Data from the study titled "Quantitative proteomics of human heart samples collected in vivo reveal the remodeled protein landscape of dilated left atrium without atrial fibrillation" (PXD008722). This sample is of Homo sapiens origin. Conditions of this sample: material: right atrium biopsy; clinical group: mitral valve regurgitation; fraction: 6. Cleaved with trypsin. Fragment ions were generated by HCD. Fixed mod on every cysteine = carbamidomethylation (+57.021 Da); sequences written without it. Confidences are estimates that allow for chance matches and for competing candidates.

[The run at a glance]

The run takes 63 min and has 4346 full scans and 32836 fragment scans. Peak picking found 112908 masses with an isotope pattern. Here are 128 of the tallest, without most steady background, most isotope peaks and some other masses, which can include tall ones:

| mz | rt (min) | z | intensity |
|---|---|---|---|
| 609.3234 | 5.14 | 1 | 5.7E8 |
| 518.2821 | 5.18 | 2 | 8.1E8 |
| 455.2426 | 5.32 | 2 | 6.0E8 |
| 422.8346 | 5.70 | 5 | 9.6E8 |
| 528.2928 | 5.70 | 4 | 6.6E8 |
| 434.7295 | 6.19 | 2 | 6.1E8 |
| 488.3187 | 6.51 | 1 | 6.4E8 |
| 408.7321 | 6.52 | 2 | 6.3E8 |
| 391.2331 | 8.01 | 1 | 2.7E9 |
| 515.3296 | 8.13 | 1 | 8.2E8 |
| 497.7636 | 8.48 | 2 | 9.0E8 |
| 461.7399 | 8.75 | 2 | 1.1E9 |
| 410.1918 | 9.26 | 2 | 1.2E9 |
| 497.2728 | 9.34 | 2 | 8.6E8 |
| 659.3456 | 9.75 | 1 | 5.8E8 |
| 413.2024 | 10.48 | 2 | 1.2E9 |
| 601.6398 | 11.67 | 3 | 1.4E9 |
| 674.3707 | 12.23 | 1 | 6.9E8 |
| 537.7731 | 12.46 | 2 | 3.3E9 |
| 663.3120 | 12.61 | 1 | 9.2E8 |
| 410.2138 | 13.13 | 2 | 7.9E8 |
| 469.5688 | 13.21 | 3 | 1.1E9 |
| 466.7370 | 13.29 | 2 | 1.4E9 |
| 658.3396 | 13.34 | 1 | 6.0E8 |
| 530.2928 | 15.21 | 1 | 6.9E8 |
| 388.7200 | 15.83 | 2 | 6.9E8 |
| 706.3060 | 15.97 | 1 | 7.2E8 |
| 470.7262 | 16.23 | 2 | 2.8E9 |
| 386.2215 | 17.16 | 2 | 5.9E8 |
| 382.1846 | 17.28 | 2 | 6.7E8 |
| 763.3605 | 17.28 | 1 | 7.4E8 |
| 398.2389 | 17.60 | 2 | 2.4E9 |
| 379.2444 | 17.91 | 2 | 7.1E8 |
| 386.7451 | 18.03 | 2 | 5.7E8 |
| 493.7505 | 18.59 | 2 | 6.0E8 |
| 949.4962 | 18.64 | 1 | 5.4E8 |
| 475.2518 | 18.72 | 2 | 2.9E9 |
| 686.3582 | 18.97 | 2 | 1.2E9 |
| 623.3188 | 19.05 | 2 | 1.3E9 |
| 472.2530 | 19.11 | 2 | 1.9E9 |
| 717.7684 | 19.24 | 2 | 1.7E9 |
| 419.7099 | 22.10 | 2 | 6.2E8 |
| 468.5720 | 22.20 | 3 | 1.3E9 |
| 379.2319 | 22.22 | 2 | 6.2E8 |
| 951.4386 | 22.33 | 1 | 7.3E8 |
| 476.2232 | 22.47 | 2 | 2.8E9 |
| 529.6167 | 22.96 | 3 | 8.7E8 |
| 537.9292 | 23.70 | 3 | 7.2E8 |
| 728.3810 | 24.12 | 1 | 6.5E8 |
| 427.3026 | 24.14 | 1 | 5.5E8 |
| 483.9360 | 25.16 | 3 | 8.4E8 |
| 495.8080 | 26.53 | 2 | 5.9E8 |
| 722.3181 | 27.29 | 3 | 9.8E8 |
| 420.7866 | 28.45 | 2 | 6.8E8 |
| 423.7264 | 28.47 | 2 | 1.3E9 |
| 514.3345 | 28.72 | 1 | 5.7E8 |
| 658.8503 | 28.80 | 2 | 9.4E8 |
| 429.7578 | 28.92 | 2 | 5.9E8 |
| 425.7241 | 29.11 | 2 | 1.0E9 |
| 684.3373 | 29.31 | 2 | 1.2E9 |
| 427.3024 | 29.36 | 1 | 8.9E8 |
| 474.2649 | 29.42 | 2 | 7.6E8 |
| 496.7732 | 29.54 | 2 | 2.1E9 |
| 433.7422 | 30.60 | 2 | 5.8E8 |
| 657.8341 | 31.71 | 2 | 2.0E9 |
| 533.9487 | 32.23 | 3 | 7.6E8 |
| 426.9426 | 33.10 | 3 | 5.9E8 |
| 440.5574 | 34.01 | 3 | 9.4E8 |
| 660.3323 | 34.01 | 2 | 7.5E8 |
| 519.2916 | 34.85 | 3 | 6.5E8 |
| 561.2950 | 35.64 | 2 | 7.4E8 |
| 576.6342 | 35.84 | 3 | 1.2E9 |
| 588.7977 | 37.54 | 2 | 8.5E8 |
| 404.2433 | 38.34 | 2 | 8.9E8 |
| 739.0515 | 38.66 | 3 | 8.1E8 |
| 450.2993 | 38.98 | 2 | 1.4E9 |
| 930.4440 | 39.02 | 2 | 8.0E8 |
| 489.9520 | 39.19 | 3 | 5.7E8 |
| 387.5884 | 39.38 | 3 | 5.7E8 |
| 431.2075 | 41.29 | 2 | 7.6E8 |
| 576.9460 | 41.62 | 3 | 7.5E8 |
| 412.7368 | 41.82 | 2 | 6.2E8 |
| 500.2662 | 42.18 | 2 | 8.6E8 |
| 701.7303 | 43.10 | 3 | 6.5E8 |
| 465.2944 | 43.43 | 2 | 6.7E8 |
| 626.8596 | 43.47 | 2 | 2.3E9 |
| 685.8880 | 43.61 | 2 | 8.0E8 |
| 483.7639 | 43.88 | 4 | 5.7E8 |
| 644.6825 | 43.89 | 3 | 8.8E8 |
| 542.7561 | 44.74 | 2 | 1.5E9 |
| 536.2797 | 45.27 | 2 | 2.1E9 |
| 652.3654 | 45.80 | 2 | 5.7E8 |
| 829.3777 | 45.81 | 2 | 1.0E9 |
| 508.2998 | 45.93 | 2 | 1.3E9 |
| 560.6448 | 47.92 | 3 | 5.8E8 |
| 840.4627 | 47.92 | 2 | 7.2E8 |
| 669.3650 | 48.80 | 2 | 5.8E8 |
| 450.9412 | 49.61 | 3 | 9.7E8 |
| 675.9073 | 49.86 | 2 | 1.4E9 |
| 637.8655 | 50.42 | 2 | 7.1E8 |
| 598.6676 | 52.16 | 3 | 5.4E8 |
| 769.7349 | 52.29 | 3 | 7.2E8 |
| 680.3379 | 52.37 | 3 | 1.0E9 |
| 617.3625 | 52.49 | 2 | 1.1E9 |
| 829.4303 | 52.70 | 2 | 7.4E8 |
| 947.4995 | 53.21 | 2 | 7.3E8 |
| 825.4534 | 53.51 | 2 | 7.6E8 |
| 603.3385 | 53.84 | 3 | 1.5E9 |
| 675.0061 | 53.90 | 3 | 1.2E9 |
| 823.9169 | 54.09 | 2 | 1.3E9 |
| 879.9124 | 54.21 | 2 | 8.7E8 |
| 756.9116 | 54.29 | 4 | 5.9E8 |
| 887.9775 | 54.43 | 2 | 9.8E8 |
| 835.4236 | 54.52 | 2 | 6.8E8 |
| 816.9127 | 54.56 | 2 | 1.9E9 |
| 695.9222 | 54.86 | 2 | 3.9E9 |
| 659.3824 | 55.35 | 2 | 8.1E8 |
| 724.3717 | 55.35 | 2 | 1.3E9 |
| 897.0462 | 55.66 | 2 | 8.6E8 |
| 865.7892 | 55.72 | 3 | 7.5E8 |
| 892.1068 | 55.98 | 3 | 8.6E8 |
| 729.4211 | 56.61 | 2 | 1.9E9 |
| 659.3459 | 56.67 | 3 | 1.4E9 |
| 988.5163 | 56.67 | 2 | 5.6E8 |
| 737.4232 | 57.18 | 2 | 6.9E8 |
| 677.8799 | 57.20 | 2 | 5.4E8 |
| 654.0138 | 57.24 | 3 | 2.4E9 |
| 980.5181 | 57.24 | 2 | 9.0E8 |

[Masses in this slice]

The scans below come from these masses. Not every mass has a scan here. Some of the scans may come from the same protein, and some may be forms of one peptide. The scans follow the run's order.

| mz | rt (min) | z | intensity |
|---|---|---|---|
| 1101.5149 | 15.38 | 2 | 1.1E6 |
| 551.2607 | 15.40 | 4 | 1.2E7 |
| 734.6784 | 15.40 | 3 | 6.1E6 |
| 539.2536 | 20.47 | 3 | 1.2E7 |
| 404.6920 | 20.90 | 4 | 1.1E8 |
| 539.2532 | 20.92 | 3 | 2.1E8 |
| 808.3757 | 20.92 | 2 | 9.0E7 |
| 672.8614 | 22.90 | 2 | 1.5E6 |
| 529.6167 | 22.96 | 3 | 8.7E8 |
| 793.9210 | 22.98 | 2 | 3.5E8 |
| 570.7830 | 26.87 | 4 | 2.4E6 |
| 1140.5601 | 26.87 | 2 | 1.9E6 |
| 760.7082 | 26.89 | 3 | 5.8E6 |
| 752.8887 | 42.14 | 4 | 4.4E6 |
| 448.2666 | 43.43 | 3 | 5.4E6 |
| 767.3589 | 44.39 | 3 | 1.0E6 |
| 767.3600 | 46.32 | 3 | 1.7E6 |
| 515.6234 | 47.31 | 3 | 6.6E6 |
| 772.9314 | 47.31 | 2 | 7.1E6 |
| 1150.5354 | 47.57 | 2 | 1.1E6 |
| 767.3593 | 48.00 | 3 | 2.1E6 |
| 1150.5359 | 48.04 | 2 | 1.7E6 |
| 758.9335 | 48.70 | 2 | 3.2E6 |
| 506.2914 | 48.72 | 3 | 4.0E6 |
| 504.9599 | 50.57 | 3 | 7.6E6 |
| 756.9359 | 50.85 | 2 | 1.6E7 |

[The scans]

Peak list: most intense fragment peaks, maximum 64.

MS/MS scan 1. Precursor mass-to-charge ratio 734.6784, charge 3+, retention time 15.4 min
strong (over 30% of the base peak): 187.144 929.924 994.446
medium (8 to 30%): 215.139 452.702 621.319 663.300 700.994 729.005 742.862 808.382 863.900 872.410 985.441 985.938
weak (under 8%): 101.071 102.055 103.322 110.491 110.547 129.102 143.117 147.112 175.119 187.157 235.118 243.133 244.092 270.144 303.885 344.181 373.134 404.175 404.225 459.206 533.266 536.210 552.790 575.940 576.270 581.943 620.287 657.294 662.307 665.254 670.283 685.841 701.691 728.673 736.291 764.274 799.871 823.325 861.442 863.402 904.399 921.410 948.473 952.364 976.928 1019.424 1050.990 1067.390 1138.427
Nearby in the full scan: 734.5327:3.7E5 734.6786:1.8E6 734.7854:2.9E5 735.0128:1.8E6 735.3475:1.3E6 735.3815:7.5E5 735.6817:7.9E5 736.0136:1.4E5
Possible sequences:
  TLEDQMNEHRSKAEETQR (prob. 0.99)
Peaks accounted for: y16 2+ = 994.446, a2 = 187.144, y15 2+ = 929.924, b2 = 215.139, y14 2+ = 872.410, y16-NH3 2+ = 985.938, y13 2+ = 808.382, y10 2+ = 621.319, y16-H2O 2+ = 985.441, y12 2+ = 742.862, prec-NH3 3+ = 729.005, y14-NH3 2+ = 863.900, y16 3+ = 663.300, y17 3+ = 700.994, prec-H2O 3+ = 728.673, y11 2+ = 685.841, y15-NH3 2+ = 921.410, y1 = 175.119, y17 2+ = 1050.990, y9 2+ = 552.790, y3 = 404.225, y15 3+ = 620.287, y4 = 533.266, Imm-Q = 101.071, b3 = 344.181, y8 = 948.473, y14-H2O 2+ = 863.402, y5 = 662.307, y13-NH3 2+ = 799.871, b4 = 459.206, internal-DQ = 244.092, internal-LE = 243.133, y7 = 861.442, internal-EDQ = 373.134, Imm-E = 102.055

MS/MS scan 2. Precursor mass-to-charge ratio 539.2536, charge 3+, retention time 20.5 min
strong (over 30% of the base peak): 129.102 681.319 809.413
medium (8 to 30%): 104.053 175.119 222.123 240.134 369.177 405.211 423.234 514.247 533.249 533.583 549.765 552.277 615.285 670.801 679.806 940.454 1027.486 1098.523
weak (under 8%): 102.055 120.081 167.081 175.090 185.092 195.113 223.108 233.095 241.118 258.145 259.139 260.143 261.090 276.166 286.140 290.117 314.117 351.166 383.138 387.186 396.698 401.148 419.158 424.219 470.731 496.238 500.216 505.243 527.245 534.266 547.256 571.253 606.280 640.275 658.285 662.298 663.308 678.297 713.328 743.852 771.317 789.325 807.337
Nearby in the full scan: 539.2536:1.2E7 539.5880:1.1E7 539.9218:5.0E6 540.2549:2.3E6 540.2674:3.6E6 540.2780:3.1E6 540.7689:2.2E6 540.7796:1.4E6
Possible sequences:
  EKEMASMKEEFTR (prob. 0.99)
Peaks accounted for: y5 = 681.319, y6 = 809.413, y11 2+ = 679.806, y4 = 552.277, b2-H2O = 240.134, y9 2+ = 549.765, y10 2+ = 615.285, b11 2+ = 670.801, y8 = 1027.486, prec-H2O 3+ iso1 = 533.583, y3 = 423.234, y8 2+ = 514.247, prec-H2O 3+ = 533.249, y9 = 1098.523, y6 2+ = 405.211, y7 = 940.454, b3-H2O = 369.177, Imm-M = 104.053, y1 = 175.119, internal-EM-CO = 233.095, y5-H2O = 663.308, y2 = 276.166, internal-EM = 261.090, y7 2+ = 470.731, a1 = 102.055, b4-H2O = 500.216, y12 3+ = 496.238, b3 = 387.186, internal-MK = 260.143, b6-H2O = 658.285, b7-H2O = 789.325, b3-H2O 2+ = 185.092, y6-NH3 2+ = 396.698, y10-H2O 2+ = 606.280, Imm-F = 120.081, b7 = 807.337, y12 2+ = 743.852, b2 = 258.145, internal-EMAS = 419.158, y2-NH3 = 259.139, b5-H2O = 571.253, internal-MAS = 290.117, y4-H2O = 534.266, y8-H2O 2+ = 505.243, b2-NH3 = 241.118

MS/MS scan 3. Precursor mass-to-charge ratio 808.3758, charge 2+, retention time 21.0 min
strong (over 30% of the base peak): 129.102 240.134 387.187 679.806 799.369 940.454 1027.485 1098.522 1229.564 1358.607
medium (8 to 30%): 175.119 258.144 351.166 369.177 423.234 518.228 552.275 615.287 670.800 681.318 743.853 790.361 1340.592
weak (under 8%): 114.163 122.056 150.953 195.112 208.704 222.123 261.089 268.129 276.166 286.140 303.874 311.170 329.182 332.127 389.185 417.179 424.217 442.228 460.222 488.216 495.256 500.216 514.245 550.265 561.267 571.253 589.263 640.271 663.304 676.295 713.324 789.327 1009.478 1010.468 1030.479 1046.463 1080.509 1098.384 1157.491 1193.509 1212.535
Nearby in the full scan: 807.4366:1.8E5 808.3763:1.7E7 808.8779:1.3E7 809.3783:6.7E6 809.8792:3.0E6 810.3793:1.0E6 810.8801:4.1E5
The same neutral mass as scan 2, at another charge and at about the same time. Shared peaks include scan 2's y5, y7, y8, y8 2+, y9, y10 2+, y11 2+ and y12 2+.
Possible sequences:
  EKEMASMKEEFTR (prob. 0.99)
Peaks accounted for: prec-H2O 2+ = 799.369, y8 = 1027.485, y9 = 1098.522, y10 = 1229.564, y11 = 1358.607, b2-H2O = 240.134, y11 2+ = 679.806, b3 = 387.187, y7 = 940.454, y5 = 681.318, y12 2+ = 743.853, b3-H2O = 369.177, y4 = 552.275, b11 2+ = 670.800, b2 = 258.144, y3 = 423.234, y10 2+ = 615.287, y1 = 175.119, b4 = 518.228, b11 = 1340.592, b5-H2O = 571.253, b4-H2O = 500.216, b5 = 589.263, y2 = 276.166, y8-NH3 = 1010.468, y8-H2O = 1009.478, b10 = 1193.509, b6 = 676.295, b7-H2O = 789.327, y9-H2O = 1080.509, a5 = 561.267, y10-NH3 = 1212.535, y8 2+ = 514.245, b9-H2O = 1046.463, internal-KEMA = 460.222, y5-H2O = 663.304, internal-KEM = 389.185, internal-EMA = 332.127, internal-EM = 261.089

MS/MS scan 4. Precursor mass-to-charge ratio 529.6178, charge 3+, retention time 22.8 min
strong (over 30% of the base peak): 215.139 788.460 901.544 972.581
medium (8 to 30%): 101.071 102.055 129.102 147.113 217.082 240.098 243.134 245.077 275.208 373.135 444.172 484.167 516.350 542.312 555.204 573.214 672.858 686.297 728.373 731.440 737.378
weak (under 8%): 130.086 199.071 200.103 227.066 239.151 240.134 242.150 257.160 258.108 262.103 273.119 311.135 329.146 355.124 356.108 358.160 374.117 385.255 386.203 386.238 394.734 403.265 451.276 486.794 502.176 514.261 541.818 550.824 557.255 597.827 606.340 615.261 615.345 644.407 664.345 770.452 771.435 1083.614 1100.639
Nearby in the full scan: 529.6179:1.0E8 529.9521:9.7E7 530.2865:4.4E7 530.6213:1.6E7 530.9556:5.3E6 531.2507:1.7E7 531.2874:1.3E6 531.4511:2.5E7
Possible sequences:
  IEDEQALGSQLQKK (prob. 0.99)
Peaks accounted for: y7 = 788.460, y8 = 901.544, a2 = 215.139, y9 = 972.581, internal-DEQ = 373.135, y13 2+ = 737.378, internal-DEQA = 444.172, y12 2+ = 672.858, b2 = 243.134, internal-ED = 245.077, Imm-Q = 101.071, y6 = 731.440, y2 = 275.208, y13-H2O 2+ = 728.373, y4 = 516.350, y10-NH3 2+ = 542.312, y1-H2O = 129.102, internal-ED-CO = 217.082, Imm-E = 102.055, y1 = 147.113, b6 = 686.297, internal-EQ-H2O = 240.098, y3 = 403.265, internal-EDE-H2O = 356.108, y10 2+ = 550.824, y10-H2O 2+ = 541.818, internal-ED-H2O = 227.066, y5 = 644.407, y11-H2O 2+ = 606.340, internal-EQA-H2O = 311.135, y11 2+ = 615.345, y8 2+ = 451.276, y7-NH3 = 771.435, y10-NH3 = 1083.614, internal-EQ = 258.108, internal-GSQ = 273.119, y7-H2O = 770.452, y3-NH3 = 386.238, y7 2+ = 394.734, internal-LGSQ = 386.203, y9 2+ = 486.794, b3 = 358.160, y3-H2O = 385.255, y1-NH3 = 130.086, y10 = 1100.639, y12-NH3 2+ = 664.345, b5 = 615.261, internal-EDE = 374.117, internal-QL = 242.150, internal-QA = 200.103, internal-DEQ-H2O = 355.124, internal-QK = 257.160, internal-EDEQ = 502.176, internal-EQA = 329.146

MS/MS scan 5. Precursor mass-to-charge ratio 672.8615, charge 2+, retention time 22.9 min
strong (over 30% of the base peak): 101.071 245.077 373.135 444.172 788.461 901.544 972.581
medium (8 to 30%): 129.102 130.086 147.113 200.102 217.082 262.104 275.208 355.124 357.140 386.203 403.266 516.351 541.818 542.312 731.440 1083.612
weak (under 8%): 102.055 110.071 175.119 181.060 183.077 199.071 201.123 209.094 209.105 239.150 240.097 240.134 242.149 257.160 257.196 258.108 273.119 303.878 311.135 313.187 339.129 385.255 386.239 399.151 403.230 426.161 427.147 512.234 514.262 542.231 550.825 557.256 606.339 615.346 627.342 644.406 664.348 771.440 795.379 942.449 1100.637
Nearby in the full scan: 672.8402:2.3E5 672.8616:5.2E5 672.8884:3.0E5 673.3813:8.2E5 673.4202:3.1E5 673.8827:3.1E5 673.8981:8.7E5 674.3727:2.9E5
Relative to scan 4, the neutral mass is about 242.12 Da lighter. Shared peaks include that scan's y5, y6, y7, y8, y9, y10, y10 2+ and y11 2+. Shifted by that mass: that scan's b5 to 373.135 (b3 here), b6 to 444.172 (b4 here).
Possible sequences:
  DEQALGSQLQKK (prob. 0.99)
Peaks accounted for: y7 = 788.461, y8 = 901.544, b3 = 373.135, b4 = 444.172, y9 = 972.581, b2 = 245.077, Imm-Q = 101.071, a2 = 217.082, y1-H2O = 129.102, y10-NH3 2+ = 542.312, y1 = 147.113, y2 = 275.208, y6 = 731.440, y3 = 403.266, y4 = 516.351, y10-H2O 2+ = 541.818, y10-NH3 = 1083.612, b3-H2O = 355.124, y1-NH3 = 130.086, internal-LGSQ = 386.203, internal-QA = 200.102, y3-NH3 = 386.239, b5 = 557.256, prec-NH3 2+ = 664.348, y10 2+ = 550.825, y5 = 644.406, y3-H2O = 385.255, y10 = 1100.637, internal-QL = 242.149, internal-EQ-H2O = 240.097, internal-GSQ = 273.119, y7-NH3 = 771.440, internal-EQ = 258.108, b4-H2O = 426.161, y2-H2O = 257.196, internal-QAL = 313.187, b9 = 942.449, internal-QK = 257.160, y11 2+ = 615.346, y11-H2O 2+ = 606.339, Imm-E = 102.055, b4-NH3 = 427.147

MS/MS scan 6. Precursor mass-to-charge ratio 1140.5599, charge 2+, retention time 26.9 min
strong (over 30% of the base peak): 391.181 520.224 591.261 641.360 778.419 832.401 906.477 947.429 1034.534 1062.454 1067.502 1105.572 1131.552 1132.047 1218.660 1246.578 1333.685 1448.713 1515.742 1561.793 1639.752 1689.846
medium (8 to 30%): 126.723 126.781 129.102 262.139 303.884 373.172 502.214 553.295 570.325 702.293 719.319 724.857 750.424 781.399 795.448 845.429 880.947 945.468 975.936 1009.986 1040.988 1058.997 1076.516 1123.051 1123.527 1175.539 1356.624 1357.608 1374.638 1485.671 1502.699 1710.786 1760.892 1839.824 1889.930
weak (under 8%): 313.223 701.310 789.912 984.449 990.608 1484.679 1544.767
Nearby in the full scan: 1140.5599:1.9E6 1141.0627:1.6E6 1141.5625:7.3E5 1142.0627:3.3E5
Possible sequences:
  KALQEAHQQALDDLQAEEDK (prob. 0.99)
Peaks accounted for: prec-NH3 2+ = 1132.047, y5 = 591.261, y7 = 832.401, y8 = 947.429, b7 = 778.419, b13 = 1448.713, prec-H2O 2+ = 1131.552, b12 = 1333.685, y14 = 1639.752, y11 = 1246.578, b8 = 906.477, b9 = 1034.534, y9 = 1062.454, b15 = 1689.846, b19 2+ = 1067.502, y4 = 520.224, b11 = 1218.660, b14 = 1561.793, b10 = 1105.572, b6 = 641.360, y3 = 391.181, y18 2+ = 1040.988, y12 = 1374.638, y10 = 1175.539, y15 = 1710.786, y13 = 1502.699, y6 = 719.319, b15 2+ = 845.429, b17 2+ = 945.468, y13-NH3 = 1485.671, y2 = 262.139, b16 2+ = 880.947, y19 2+ = 1076.516, y3-H2O = 373.172, y12-NH3 = 1357.608, b16 = 1760.892, b13 2+ = 724.857, b18 2+ = 1009.986, y6-NH3 = 702.293, y4-H2O = 502.214, b10 2+ = 553.295, b17 = 1889.930, b5 = 570.325, y1-H2O = 129.102, b19-NH3 2+ = 1058.997, y16 = 1839.824, y17-NH3 2+ = 975.936, b14 2+ = 781.399, a7 = 750.424, y12-H2O = 1356.624, b3 = 313.223, y17 2+ = 984.449, y6-H2O = 701.310, y13-H2O = 1484.679, b14-NH3 = 1544.767

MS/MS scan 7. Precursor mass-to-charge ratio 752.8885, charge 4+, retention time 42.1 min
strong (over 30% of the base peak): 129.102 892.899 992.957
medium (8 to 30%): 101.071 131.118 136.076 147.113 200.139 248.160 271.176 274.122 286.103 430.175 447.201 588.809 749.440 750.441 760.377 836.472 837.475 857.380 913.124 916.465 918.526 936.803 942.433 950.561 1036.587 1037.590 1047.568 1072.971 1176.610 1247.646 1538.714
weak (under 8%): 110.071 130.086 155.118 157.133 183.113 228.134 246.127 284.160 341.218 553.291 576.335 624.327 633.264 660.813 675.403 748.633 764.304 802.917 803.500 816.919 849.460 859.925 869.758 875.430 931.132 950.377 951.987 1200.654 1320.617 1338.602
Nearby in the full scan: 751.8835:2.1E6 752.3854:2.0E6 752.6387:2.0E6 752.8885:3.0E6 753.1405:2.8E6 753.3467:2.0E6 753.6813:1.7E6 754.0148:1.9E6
Possible sequences:
  KALQETHQQTLDDLQAEEDKVNILTK (prob. 0.55)
  ALQEAHQQALDDLQAEEDKVNTLTKAK picked at isotope +1 (prob. 0.05)
Different peptides fit this precursor.
Peaks accounted for, assuming the first: y1-H2O = 129.102, b2 = 200.139, y2 = 248.160, y1 = 147.113, Imm-Q = 101.071, b5-NH3 = 553.291, b2-NH3 = 183.113, y1-NH3 = 130.086, b15 2+ = 875.430, Imm-H = 110.071, prec-NH3 4+ = 748.633

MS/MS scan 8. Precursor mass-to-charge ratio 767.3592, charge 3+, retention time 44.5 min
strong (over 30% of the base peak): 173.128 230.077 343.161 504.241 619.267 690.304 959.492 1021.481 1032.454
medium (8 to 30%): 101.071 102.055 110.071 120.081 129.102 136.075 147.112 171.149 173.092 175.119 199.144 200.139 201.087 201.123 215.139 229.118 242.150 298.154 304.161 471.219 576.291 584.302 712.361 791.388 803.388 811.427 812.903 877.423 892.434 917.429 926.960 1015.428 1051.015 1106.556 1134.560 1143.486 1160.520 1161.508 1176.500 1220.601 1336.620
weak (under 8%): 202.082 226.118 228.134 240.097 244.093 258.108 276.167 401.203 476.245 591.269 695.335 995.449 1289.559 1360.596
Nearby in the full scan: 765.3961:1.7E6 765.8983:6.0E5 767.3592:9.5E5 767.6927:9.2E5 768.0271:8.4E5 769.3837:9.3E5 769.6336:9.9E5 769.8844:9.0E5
Possible sequences:
  NDLQLQVQ[+0.9840]AEQDNLADAEER (prob. 0.95)
Peaks accounted for: y6 = 690.304, y5 = 619.267, y4 = 504.241, b3 = 343.161, y9 = 1032.454, b2 = 230.077, y7 = 803.388, y1 = 175.119, b4 = 471.219, y8 = 917.429, b5 = 584.302, internal-DL-CO = 201.123, internal-LQ = 242.150, y2 = 304.161, Imm-Q = 101.071, internal-Q[+0.9840]A = 201.087, Imm-E = 102.055, b7 = 811.427, y10 = 1160.520, y10-NH3 = 1143.486, b6 = 712.361, internal-DL = 229.118, internal-Q[+0.9840]A-CO = 173.092, internal-QV-CO = 200.139, y9-NH3 = 1015.428, internal-EQ-H2O = 240.097, internal-QV = 228.134, b6-NH3 = 695.335, a2 = 202.082, y12 = 1360.596, y11 = 1289.559, internal-EQ = 258.108, internal-QD = 244.093

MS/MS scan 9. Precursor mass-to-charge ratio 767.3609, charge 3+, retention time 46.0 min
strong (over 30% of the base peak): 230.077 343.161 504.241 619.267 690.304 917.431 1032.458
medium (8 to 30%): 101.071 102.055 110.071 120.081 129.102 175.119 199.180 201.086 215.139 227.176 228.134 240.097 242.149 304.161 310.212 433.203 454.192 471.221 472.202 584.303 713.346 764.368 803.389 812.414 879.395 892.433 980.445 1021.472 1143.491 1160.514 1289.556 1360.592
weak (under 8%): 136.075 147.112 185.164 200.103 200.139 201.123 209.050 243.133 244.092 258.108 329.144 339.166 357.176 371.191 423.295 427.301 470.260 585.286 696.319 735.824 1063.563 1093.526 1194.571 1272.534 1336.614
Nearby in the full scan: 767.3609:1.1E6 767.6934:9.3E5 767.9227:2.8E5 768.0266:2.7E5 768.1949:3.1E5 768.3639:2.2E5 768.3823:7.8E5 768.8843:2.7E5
Same precursor as scan 8, but 2 min later. A modification may sit on another residue here, which would move the fragments between the two sites. The peaks in common include scan 8's y5, y6, y7, y8, y9, y10, y11 and y12.
Possible sequences:
  NDLQ[+0.9840]LQVQAEQDNLADAEER (prob. 0.50)
  NDLQLQ[+0.9840]VQAEQDNLADAEER (prob. 0.45)
Localization is not certain.
Peaks accounted for, assuming the first: y6 = 690.304, y5 = 619.267, b3 = 343.161, y4 = 504.241, b2 = 230.077, y9 = 1032.458, y8 = 917.431, y7 = 803.389, y1 = 175.119, y10 = 1160.514, y2 = 304.161, internal-LQ = 242.149, y10-NH3 = 1143.491, Imm-Q = 101.071, y12 = 1360.592, b6 = 713.346, b4 = 472.202, b7 = 812.414, internal-QDNL = 471.221, y11 = 1289.556, internal-QV = 228.134, internal-LQ[+0.9840]-CO = 215.139, Imm-E = 102.055, internal-EQ-H2O = 240.097, y3 = 433.203, internal-AE = 201.086, b4-H2O = 454.192, internal-QD = 244.092, y13-H2O 2+ = 735.824, b5 = 585.286, internal-QAE = 329.144, internal-LQ[+0.9840] = 243.133, y11-NH3 = 1272.534, internal-Q[+0.9840]LQV = 470.260, internal-QV-CO = 200.139, internal-EQ = 258.108, internal-Q[+0.9840]LQ = 371.191, internal-QA = 200.103, b6-NH3 = 696.319

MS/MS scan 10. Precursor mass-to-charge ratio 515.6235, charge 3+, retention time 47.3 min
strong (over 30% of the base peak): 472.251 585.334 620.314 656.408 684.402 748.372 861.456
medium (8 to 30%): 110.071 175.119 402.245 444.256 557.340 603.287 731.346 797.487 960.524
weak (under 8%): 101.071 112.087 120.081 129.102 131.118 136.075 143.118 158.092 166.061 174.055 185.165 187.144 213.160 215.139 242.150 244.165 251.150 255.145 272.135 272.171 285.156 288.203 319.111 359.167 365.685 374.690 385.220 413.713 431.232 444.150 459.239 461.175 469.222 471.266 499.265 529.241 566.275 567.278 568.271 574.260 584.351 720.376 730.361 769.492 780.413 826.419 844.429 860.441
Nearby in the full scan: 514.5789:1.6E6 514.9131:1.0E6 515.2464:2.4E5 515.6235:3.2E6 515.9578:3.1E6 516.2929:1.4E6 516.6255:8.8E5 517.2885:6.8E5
Possible sequences:
  RDSLLVIQW[+31.9898]NIR (prob. 0.90)
Peaks accounted for: b5 = 585.334, y5 = 748.372, b6 = 684.402, y6 = 861.456, a6 = 656.408, b4 = 472.251, y4 = 620.314, a5 = 557.340, y4-NH3 = 603.287, y5-NH3 = 731.346, y1 = 175.119, y7 = 960.524, y3 = 402.245, b7 = 797.487, a4 = 444.256, a7 = 769.492, internal-LV-CO = 185.165, internal-IQ = 242.150, Imm-Q = 101.071, b3 = 359.167, y2 = 288.203, y6 2+ = 431.232, y6-NH3 = 844.429, y3-NH3 = 385.220, b2 = 272.135, y1-NH3 = 158.092, internal-LV = 213.160, y5 2+ = 374.690, internal-IQW[+31.9898]N = 574.260, Imm-R-NH3 = 112.087, internal-QW[+31.9898]N = 461.175

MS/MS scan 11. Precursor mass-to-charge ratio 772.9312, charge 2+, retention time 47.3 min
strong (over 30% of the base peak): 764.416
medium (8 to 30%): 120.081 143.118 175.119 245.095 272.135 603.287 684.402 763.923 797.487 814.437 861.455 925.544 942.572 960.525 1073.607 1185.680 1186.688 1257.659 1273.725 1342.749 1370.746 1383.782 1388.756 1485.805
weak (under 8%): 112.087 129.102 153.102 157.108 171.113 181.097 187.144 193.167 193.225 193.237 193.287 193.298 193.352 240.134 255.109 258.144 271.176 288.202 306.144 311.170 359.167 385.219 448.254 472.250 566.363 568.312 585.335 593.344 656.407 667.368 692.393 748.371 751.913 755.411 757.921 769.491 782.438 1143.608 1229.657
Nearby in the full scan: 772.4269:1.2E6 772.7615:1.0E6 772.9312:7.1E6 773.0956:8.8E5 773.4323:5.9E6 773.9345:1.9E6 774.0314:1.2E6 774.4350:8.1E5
Same neutral mass as scan 10, in a different charge state and at about the same time. Shared peaks include scan 10's b5, b6, b7, y1, y2, y5, y6 and y7.
Possible sequences:
  RDSLLVIQW[+31.9898]NIR (prob. 0.90)
Peaks accounted for: prec-NH3 2+ = 764.416, y1 = 175.119, y4-NH3 = 603.287, y10 = 1273.725, b6 = 684.402, b2 = 272.135, y11 = 1388.756, prec-H2O 2+ = 763.923, y9 = 1186.688, b7 = 797.487, y6 = 861.455, b10 = 1257.659, y7 = 960.525, a11 = 1342.749, b8 = 925.544, b11 = 1370.746, y8 = 1073.607, b5 = 585.335, b2-NH3 = 255.109, y1-H2O = 157.108, b9 = 1143.608, y5 = 748.371, a7 = 769.491, a6 = 656.407, b5-NH3 = 568.312, y3-NH3 = 385.219, y2 = 288.202, Imm-R-NH3 = 112.087, b3 = 359.167, b4 = 472.250, a10 = 1229.657, y2-NH3 = 271.176

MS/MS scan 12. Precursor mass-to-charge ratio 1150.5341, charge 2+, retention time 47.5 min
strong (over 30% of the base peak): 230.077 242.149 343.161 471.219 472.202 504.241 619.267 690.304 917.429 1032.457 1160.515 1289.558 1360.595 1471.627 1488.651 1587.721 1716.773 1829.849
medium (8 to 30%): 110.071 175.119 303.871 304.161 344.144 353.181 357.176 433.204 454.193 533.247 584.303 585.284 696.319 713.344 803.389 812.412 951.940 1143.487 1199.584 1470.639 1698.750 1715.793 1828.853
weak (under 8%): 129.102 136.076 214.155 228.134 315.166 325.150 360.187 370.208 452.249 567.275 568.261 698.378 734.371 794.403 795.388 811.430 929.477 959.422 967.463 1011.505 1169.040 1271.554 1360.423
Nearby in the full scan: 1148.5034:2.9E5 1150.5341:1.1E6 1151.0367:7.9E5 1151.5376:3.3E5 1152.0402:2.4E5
Possible sequences:
  NDLQ[+0.9840]LQVQAEQDNLADAEER (prob. 0.50)
  NDLQLQ[+0.9840]VQAEQDNLADAEER (prob. 0.45)
Localization is not certain.
Peaks accounted for, assuming the first: y12 = 1360.595, y13 = 1488.651, y14 = 1587.721, b3 = 343.161, y11 = 1289.558, y4 = 504.241, y10 = 1160.515, b4 = 472.202, y13-NH3 = 1471.627, y8 = 917.429, y5 = 619.267, y9 = 1032.457, y6 = 690.304, internal-QDNL = 471.219, internal-LQ = 242.149, b2 = 230.077, b7 = 812.412, b6 = 713.344, b5 = 585.284, y7 = 803.389, y2 = 304.161, y1 = 175.119, y15-NH3 = 1698.750, y15 = 1715.793, y3 = 433.204, b4-H2O = 454.193, y13-H2O = 1470.639, y10-NH3 = 1143.487, b6-NH3 = 696.319, y16 = 1828.853, b5-H2O = 567.275, a3 = 315.166, b7-H2O = 794.403, b9 = 1011.505, b7-NH3 = 795.388, internal-LQ-CO = 214.155, b5-NH3 = 568.261, y11-H2O = 1271.554, internal-QV = 228.134, b3-H2O = 325.150

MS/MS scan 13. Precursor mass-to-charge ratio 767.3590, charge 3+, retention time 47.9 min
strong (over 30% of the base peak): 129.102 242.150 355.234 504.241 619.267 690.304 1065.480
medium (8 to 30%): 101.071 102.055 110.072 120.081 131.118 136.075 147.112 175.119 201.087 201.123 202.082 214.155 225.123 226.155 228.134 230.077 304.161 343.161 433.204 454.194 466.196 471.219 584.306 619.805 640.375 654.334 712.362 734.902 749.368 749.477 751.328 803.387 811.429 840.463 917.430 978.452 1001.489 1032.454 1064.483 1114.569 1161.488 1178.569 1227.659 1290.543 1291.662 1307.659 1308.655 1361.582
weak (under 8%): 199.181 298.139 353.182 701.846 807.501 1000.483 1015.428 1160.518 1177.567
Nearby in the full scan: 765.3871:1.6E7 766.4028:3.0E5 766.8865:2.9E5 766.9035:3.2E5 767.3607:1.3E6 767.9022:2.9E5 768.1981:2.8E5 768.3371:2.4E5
Same precursor as scan 8, but 3 min later. A modification may sit on another residue here, which would move the fragments between the two sites. The peaks in common include that scan's y1, y2, y4, y5, y6, y7, y8 and y9.
Possible sequences:
  NDLQLQVQAEQ[+0.9840]DNLADAEER (prob. 0.90)
Peaks accounted for: y6 = 690.304, y5 = 619.267, y4 = 504.241, internal-LQL = 355.234, b3 = 343.161, b2 = 230.077, y7 = 803.387, y9 = 1032.454, y1 = 175.119, y8 = 917.430, y12 = 1361.582, b4 = 471.219, y2 = 304.161, b5 = 584.306, Imm-Q = 101.071, b6 = 712.362, Imm-E = 102.055, b4-NH3 = 454.194, y11 = 1290.543, y3 = 433.204, b7 = 811.429, a2 = 202.082, y9-NH3 = 1015.428

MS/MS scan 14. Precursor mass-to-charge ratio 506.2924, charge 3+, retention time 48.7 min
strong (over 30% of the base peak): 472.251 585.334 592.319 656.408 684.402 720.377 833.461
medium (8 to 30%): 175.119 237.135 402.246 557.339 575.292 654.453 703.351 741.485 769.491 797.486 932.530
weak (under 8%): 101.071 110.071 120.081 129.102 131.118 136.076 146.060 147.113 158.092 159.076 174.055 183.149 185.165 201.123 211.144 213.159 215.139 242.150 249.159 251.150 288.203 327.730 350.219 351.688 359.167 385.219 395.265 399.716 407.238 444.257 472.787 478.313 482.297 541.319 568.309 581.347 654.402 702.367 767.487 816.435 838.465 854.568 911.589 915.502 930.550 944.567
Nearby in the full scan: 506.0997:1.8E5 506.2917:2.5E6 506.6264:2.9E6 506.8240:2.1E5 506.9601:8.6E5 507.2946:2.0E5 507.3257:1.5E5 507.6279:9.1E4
Relative to scan 11, the neutral mass is about 27.99 Da lighter. The peaks in common include that scan's b3, b4, b5, b6, b7, y1 and y2. Moved by the same mass: that scan's y5 to 720.377, y6 to 833.461, y7 to 932.530.
Possible sequences:
  RDSLLVIQW[+3.9949]NIR (prob. 0.90)
Peaks accounted for: b5 = 585.334, b6 = 684.402, y5 = 720.377, y4 = 592.319, y6 = 833.461, a6 = 656.408, b4 = 472.251, a5 = 557.339, y5-NH3 = 703.351, y1 = 175.119, y3 = 402.246, b7 = 797.486, y4-NH3 = 575.292, y7 = 932.530, a7 = 769.491, a4 = 444.257, Imm-Q = 101.071, internal-LV-CO = 185.165, internal-IQ = 242.150, y2 = 288.203, y6-NH3 = 816.435, b3 = 359.167, y3-NH3 = 385.219, internal-LV = 213.159, internal-SL = 201.123, y7-NH3 = 915.502, y1-NH3 = 158.092, b5-NH3 = 568.309

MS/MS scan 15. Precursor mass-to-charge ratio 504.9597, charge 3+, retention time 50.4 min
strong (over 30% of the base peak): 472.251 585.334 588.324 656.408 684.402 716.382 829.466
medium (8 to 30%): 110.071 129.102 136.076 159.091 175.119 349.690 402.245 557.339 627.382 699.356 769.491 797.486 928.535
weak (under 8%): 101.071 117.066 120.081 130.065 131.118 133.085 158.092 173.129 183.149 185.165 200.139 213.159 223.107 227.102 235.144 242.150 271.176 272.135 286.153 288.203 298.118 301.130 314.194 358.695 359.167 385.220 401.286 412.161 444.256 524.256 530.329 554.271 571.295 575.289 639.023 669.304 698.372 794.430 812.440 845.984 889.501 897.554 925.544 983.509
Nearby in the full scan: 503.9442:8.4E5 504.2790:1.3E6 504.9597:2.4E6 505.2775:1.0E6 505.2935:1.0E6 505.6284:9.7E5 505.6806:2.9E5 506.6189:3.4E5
Relative to scan 14, the neutral mass is about 4.00 Da lighter. Shared peaks include that scan's b3, b4, b5, b6, b7, y1, y2 and y3. Moved by the same mass: that scan's y4 to 588.324, y5 to 716.382, y6 to 829.466, y7 to 928.535.
Possible sequences:
  RDSLLVIQWNIR (prob. 0.99)
Peaks accounted for: b6 = 684.402, b5 = 585.334, y5 = 716.382, y4 = 588.324, y6 = 829.466, a6 = 656.408, b4 = 472.251, a5 = 557.339, y5-NH3 = 699.356, y1 = 175.119, y3 = 402.245, b7 = 797.486, a7 = 769.491, y7 = 928.535, Imm-W = 159.091, a4 = 444.256, b8 = 925.544, internal-IQ = 242.150, Imm-Q = 101.071, internal-LV-CO = 185.165, y2 = 288.203, y3-NH3 = 385.220, b3 = 359.167, y6-NH3 = 812.440, y4-NH3 = 571.295, y2-NH3 = 271.176, internal-WN = 301.130, a8 = 897.554, y4-NH3 2+ = 286.153, internal-LV = 213.159, b2 = 272.135, y1-NH3 = 158.092, y5 2+ = 358.695

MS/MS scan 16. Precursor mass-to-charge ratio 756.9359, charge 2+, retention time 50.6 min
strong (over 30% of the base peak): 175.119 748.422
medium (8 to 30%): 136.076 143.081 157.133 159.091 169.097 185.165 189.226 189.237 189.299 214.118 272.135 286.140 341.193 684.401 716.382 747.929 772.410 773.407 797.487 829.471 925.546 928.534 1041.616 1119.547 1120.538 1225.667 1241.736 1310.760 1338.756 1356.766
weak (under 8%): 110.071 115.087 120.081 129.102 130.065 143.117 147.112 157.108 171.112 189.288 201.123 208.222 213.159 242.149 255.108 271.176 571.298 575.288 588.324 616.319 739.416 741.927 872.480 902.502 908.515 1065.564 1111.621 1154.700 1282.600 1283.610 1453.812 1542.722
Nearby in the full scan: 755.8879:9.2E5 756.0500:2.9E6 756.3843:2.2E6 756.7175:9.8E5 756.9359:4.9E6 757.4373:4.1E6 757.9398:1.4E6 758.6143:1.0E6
The same neutral mass as scan 15, at another charge and at about the same time. Recurring here: that scan's b6, b7, b8, y1, y4, y5, y6 and y7.
Possible sequences:
  RDSLLVIQWNIR (prob. 0.99)
Peaks accounted for: prec-NH3 2+ = 748.422, y1 = 175.119, b8 = 925.546, y10 = 1241.736, b2 = 272.135, b7 = 797.487, b10 = 1225.667, a11 = 1310.760, y11 = 1356.766, b6 = 684.401, y8 = 1041.616, y7 = 928.534, prec-H2O 2+ = 747.929, y6 = 829.471, internal-LV-CO = 185.165, b11 = 1338.756, Imm-W = 159.091, y5 = 716.382, internal-LV = 213.159, y1-H2O = 157.108, internal-SL = 201.123, y4 = 588.324, b9 = 1111.621, internal-IQ = 242.149, y2-NH3 = 271.176, y9 = 1154.700, b8-NH3 = 908.515, y4-NH3 = 571.298, b2-NH3 = 255.108

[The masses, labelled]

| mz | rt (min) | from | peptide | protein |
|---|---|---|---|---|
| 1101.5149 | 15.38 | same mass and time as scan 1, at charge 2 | TLEDQMNEHRSKAEETQR | MYH7 |
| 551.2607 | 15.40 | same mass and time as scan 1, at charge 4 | TLEDQMNEHRSKAEETQR | MYH7 |
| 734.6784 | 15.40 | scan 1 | TLEDQMNEHRSKAEETQR | MYH7 |
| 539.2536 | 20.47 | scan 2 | EKEMASMKEEFTR | MYH7 |
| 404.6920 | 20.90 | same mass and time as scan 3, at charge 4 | EKEMASMKEEFTR | MYH7 |
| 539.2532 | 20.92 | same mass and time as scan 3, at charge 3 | EKEMASMKEEFTR | MYH7 |
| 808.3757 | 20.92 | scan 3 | EKEMASMKEEFTR | MYH7 |
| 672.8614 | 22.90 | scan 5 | DEQALGSQLQKK | MYH7 |
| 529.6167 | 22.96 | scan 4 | IEDEQALGSQLQKK | MYH7 |
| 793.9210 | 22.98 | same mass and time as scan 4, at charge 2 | IEDEQALGSQLQKK | MYH7 |
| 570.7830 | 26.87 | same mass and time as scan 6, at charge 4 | KALQEAHQQALDDLQAEEDK | MYH7 (or a close relative) |
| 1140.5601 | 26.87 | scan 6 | KALQEAHQQALDDLQAEEDK | MYH7 (or a close relative) |
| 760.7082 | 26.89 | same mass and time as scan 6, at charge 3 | KALQEAHQQALDDLQAEEDK | MYH7 (or a close relative) |
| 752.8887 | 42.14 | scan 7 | KALQETHQQTLDDLQAEEDKVNILTK (uncertain) | - |
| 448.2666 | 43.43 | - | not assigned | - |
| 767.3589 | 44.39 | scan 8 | NDLQLQVQ[+0.9840]AEQDNLADAEER | MYH7 |
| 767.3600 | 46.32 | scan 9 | NDLQ[+0.9840]LQVQAEQDNLADAEER (site uncertain) | MYH7 |
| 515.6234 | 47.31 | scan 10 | RDSLLVIQW[+31.9898]NIR | MYH7 |
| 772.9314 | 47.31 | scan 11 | RDSLLVIQW[+31.9898]NIR | MYH7 |
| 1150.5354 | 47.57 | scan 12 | NDLQ[+0.9840]LQVQAEQDNLADAEER (site uncertain) | MYH7 |
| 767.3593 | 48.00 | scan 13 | NDLQLQVQAEQ[+0.9840]DNLADAEER | MYH7 |
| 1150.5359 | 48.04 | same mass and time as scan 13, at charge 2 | NDLQLQVQAEQ[+0.9840]DNLADAEER | MYH7 |
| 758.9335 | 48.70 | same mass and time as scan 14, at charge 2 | RDSLLVIQW[+3.9949]NIR | MYH7 |
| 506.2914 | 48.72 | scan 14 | RDSLLVIQW[+3.9949]NIR | MYH7 |
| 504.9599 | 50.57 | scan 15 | RDSLLVIQWNIR | MYH7 |
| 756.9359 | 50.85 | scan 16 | RDSLLVIQWNIR | MYH7 |

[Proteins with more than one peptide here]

- Scans 1, 2, 3, 4, 5, 6, 8, 9, 10, 11, 12, 13, 14, 15 and 16: 7 peptides of Myosin-7 (MYH7, P12883). These scans cover residues 808-819, 846-858, 885-904, 997-1016, 1094-1107 and 1251-1268 of its 1935 residues. 1 of the peptides could also come from a close relative.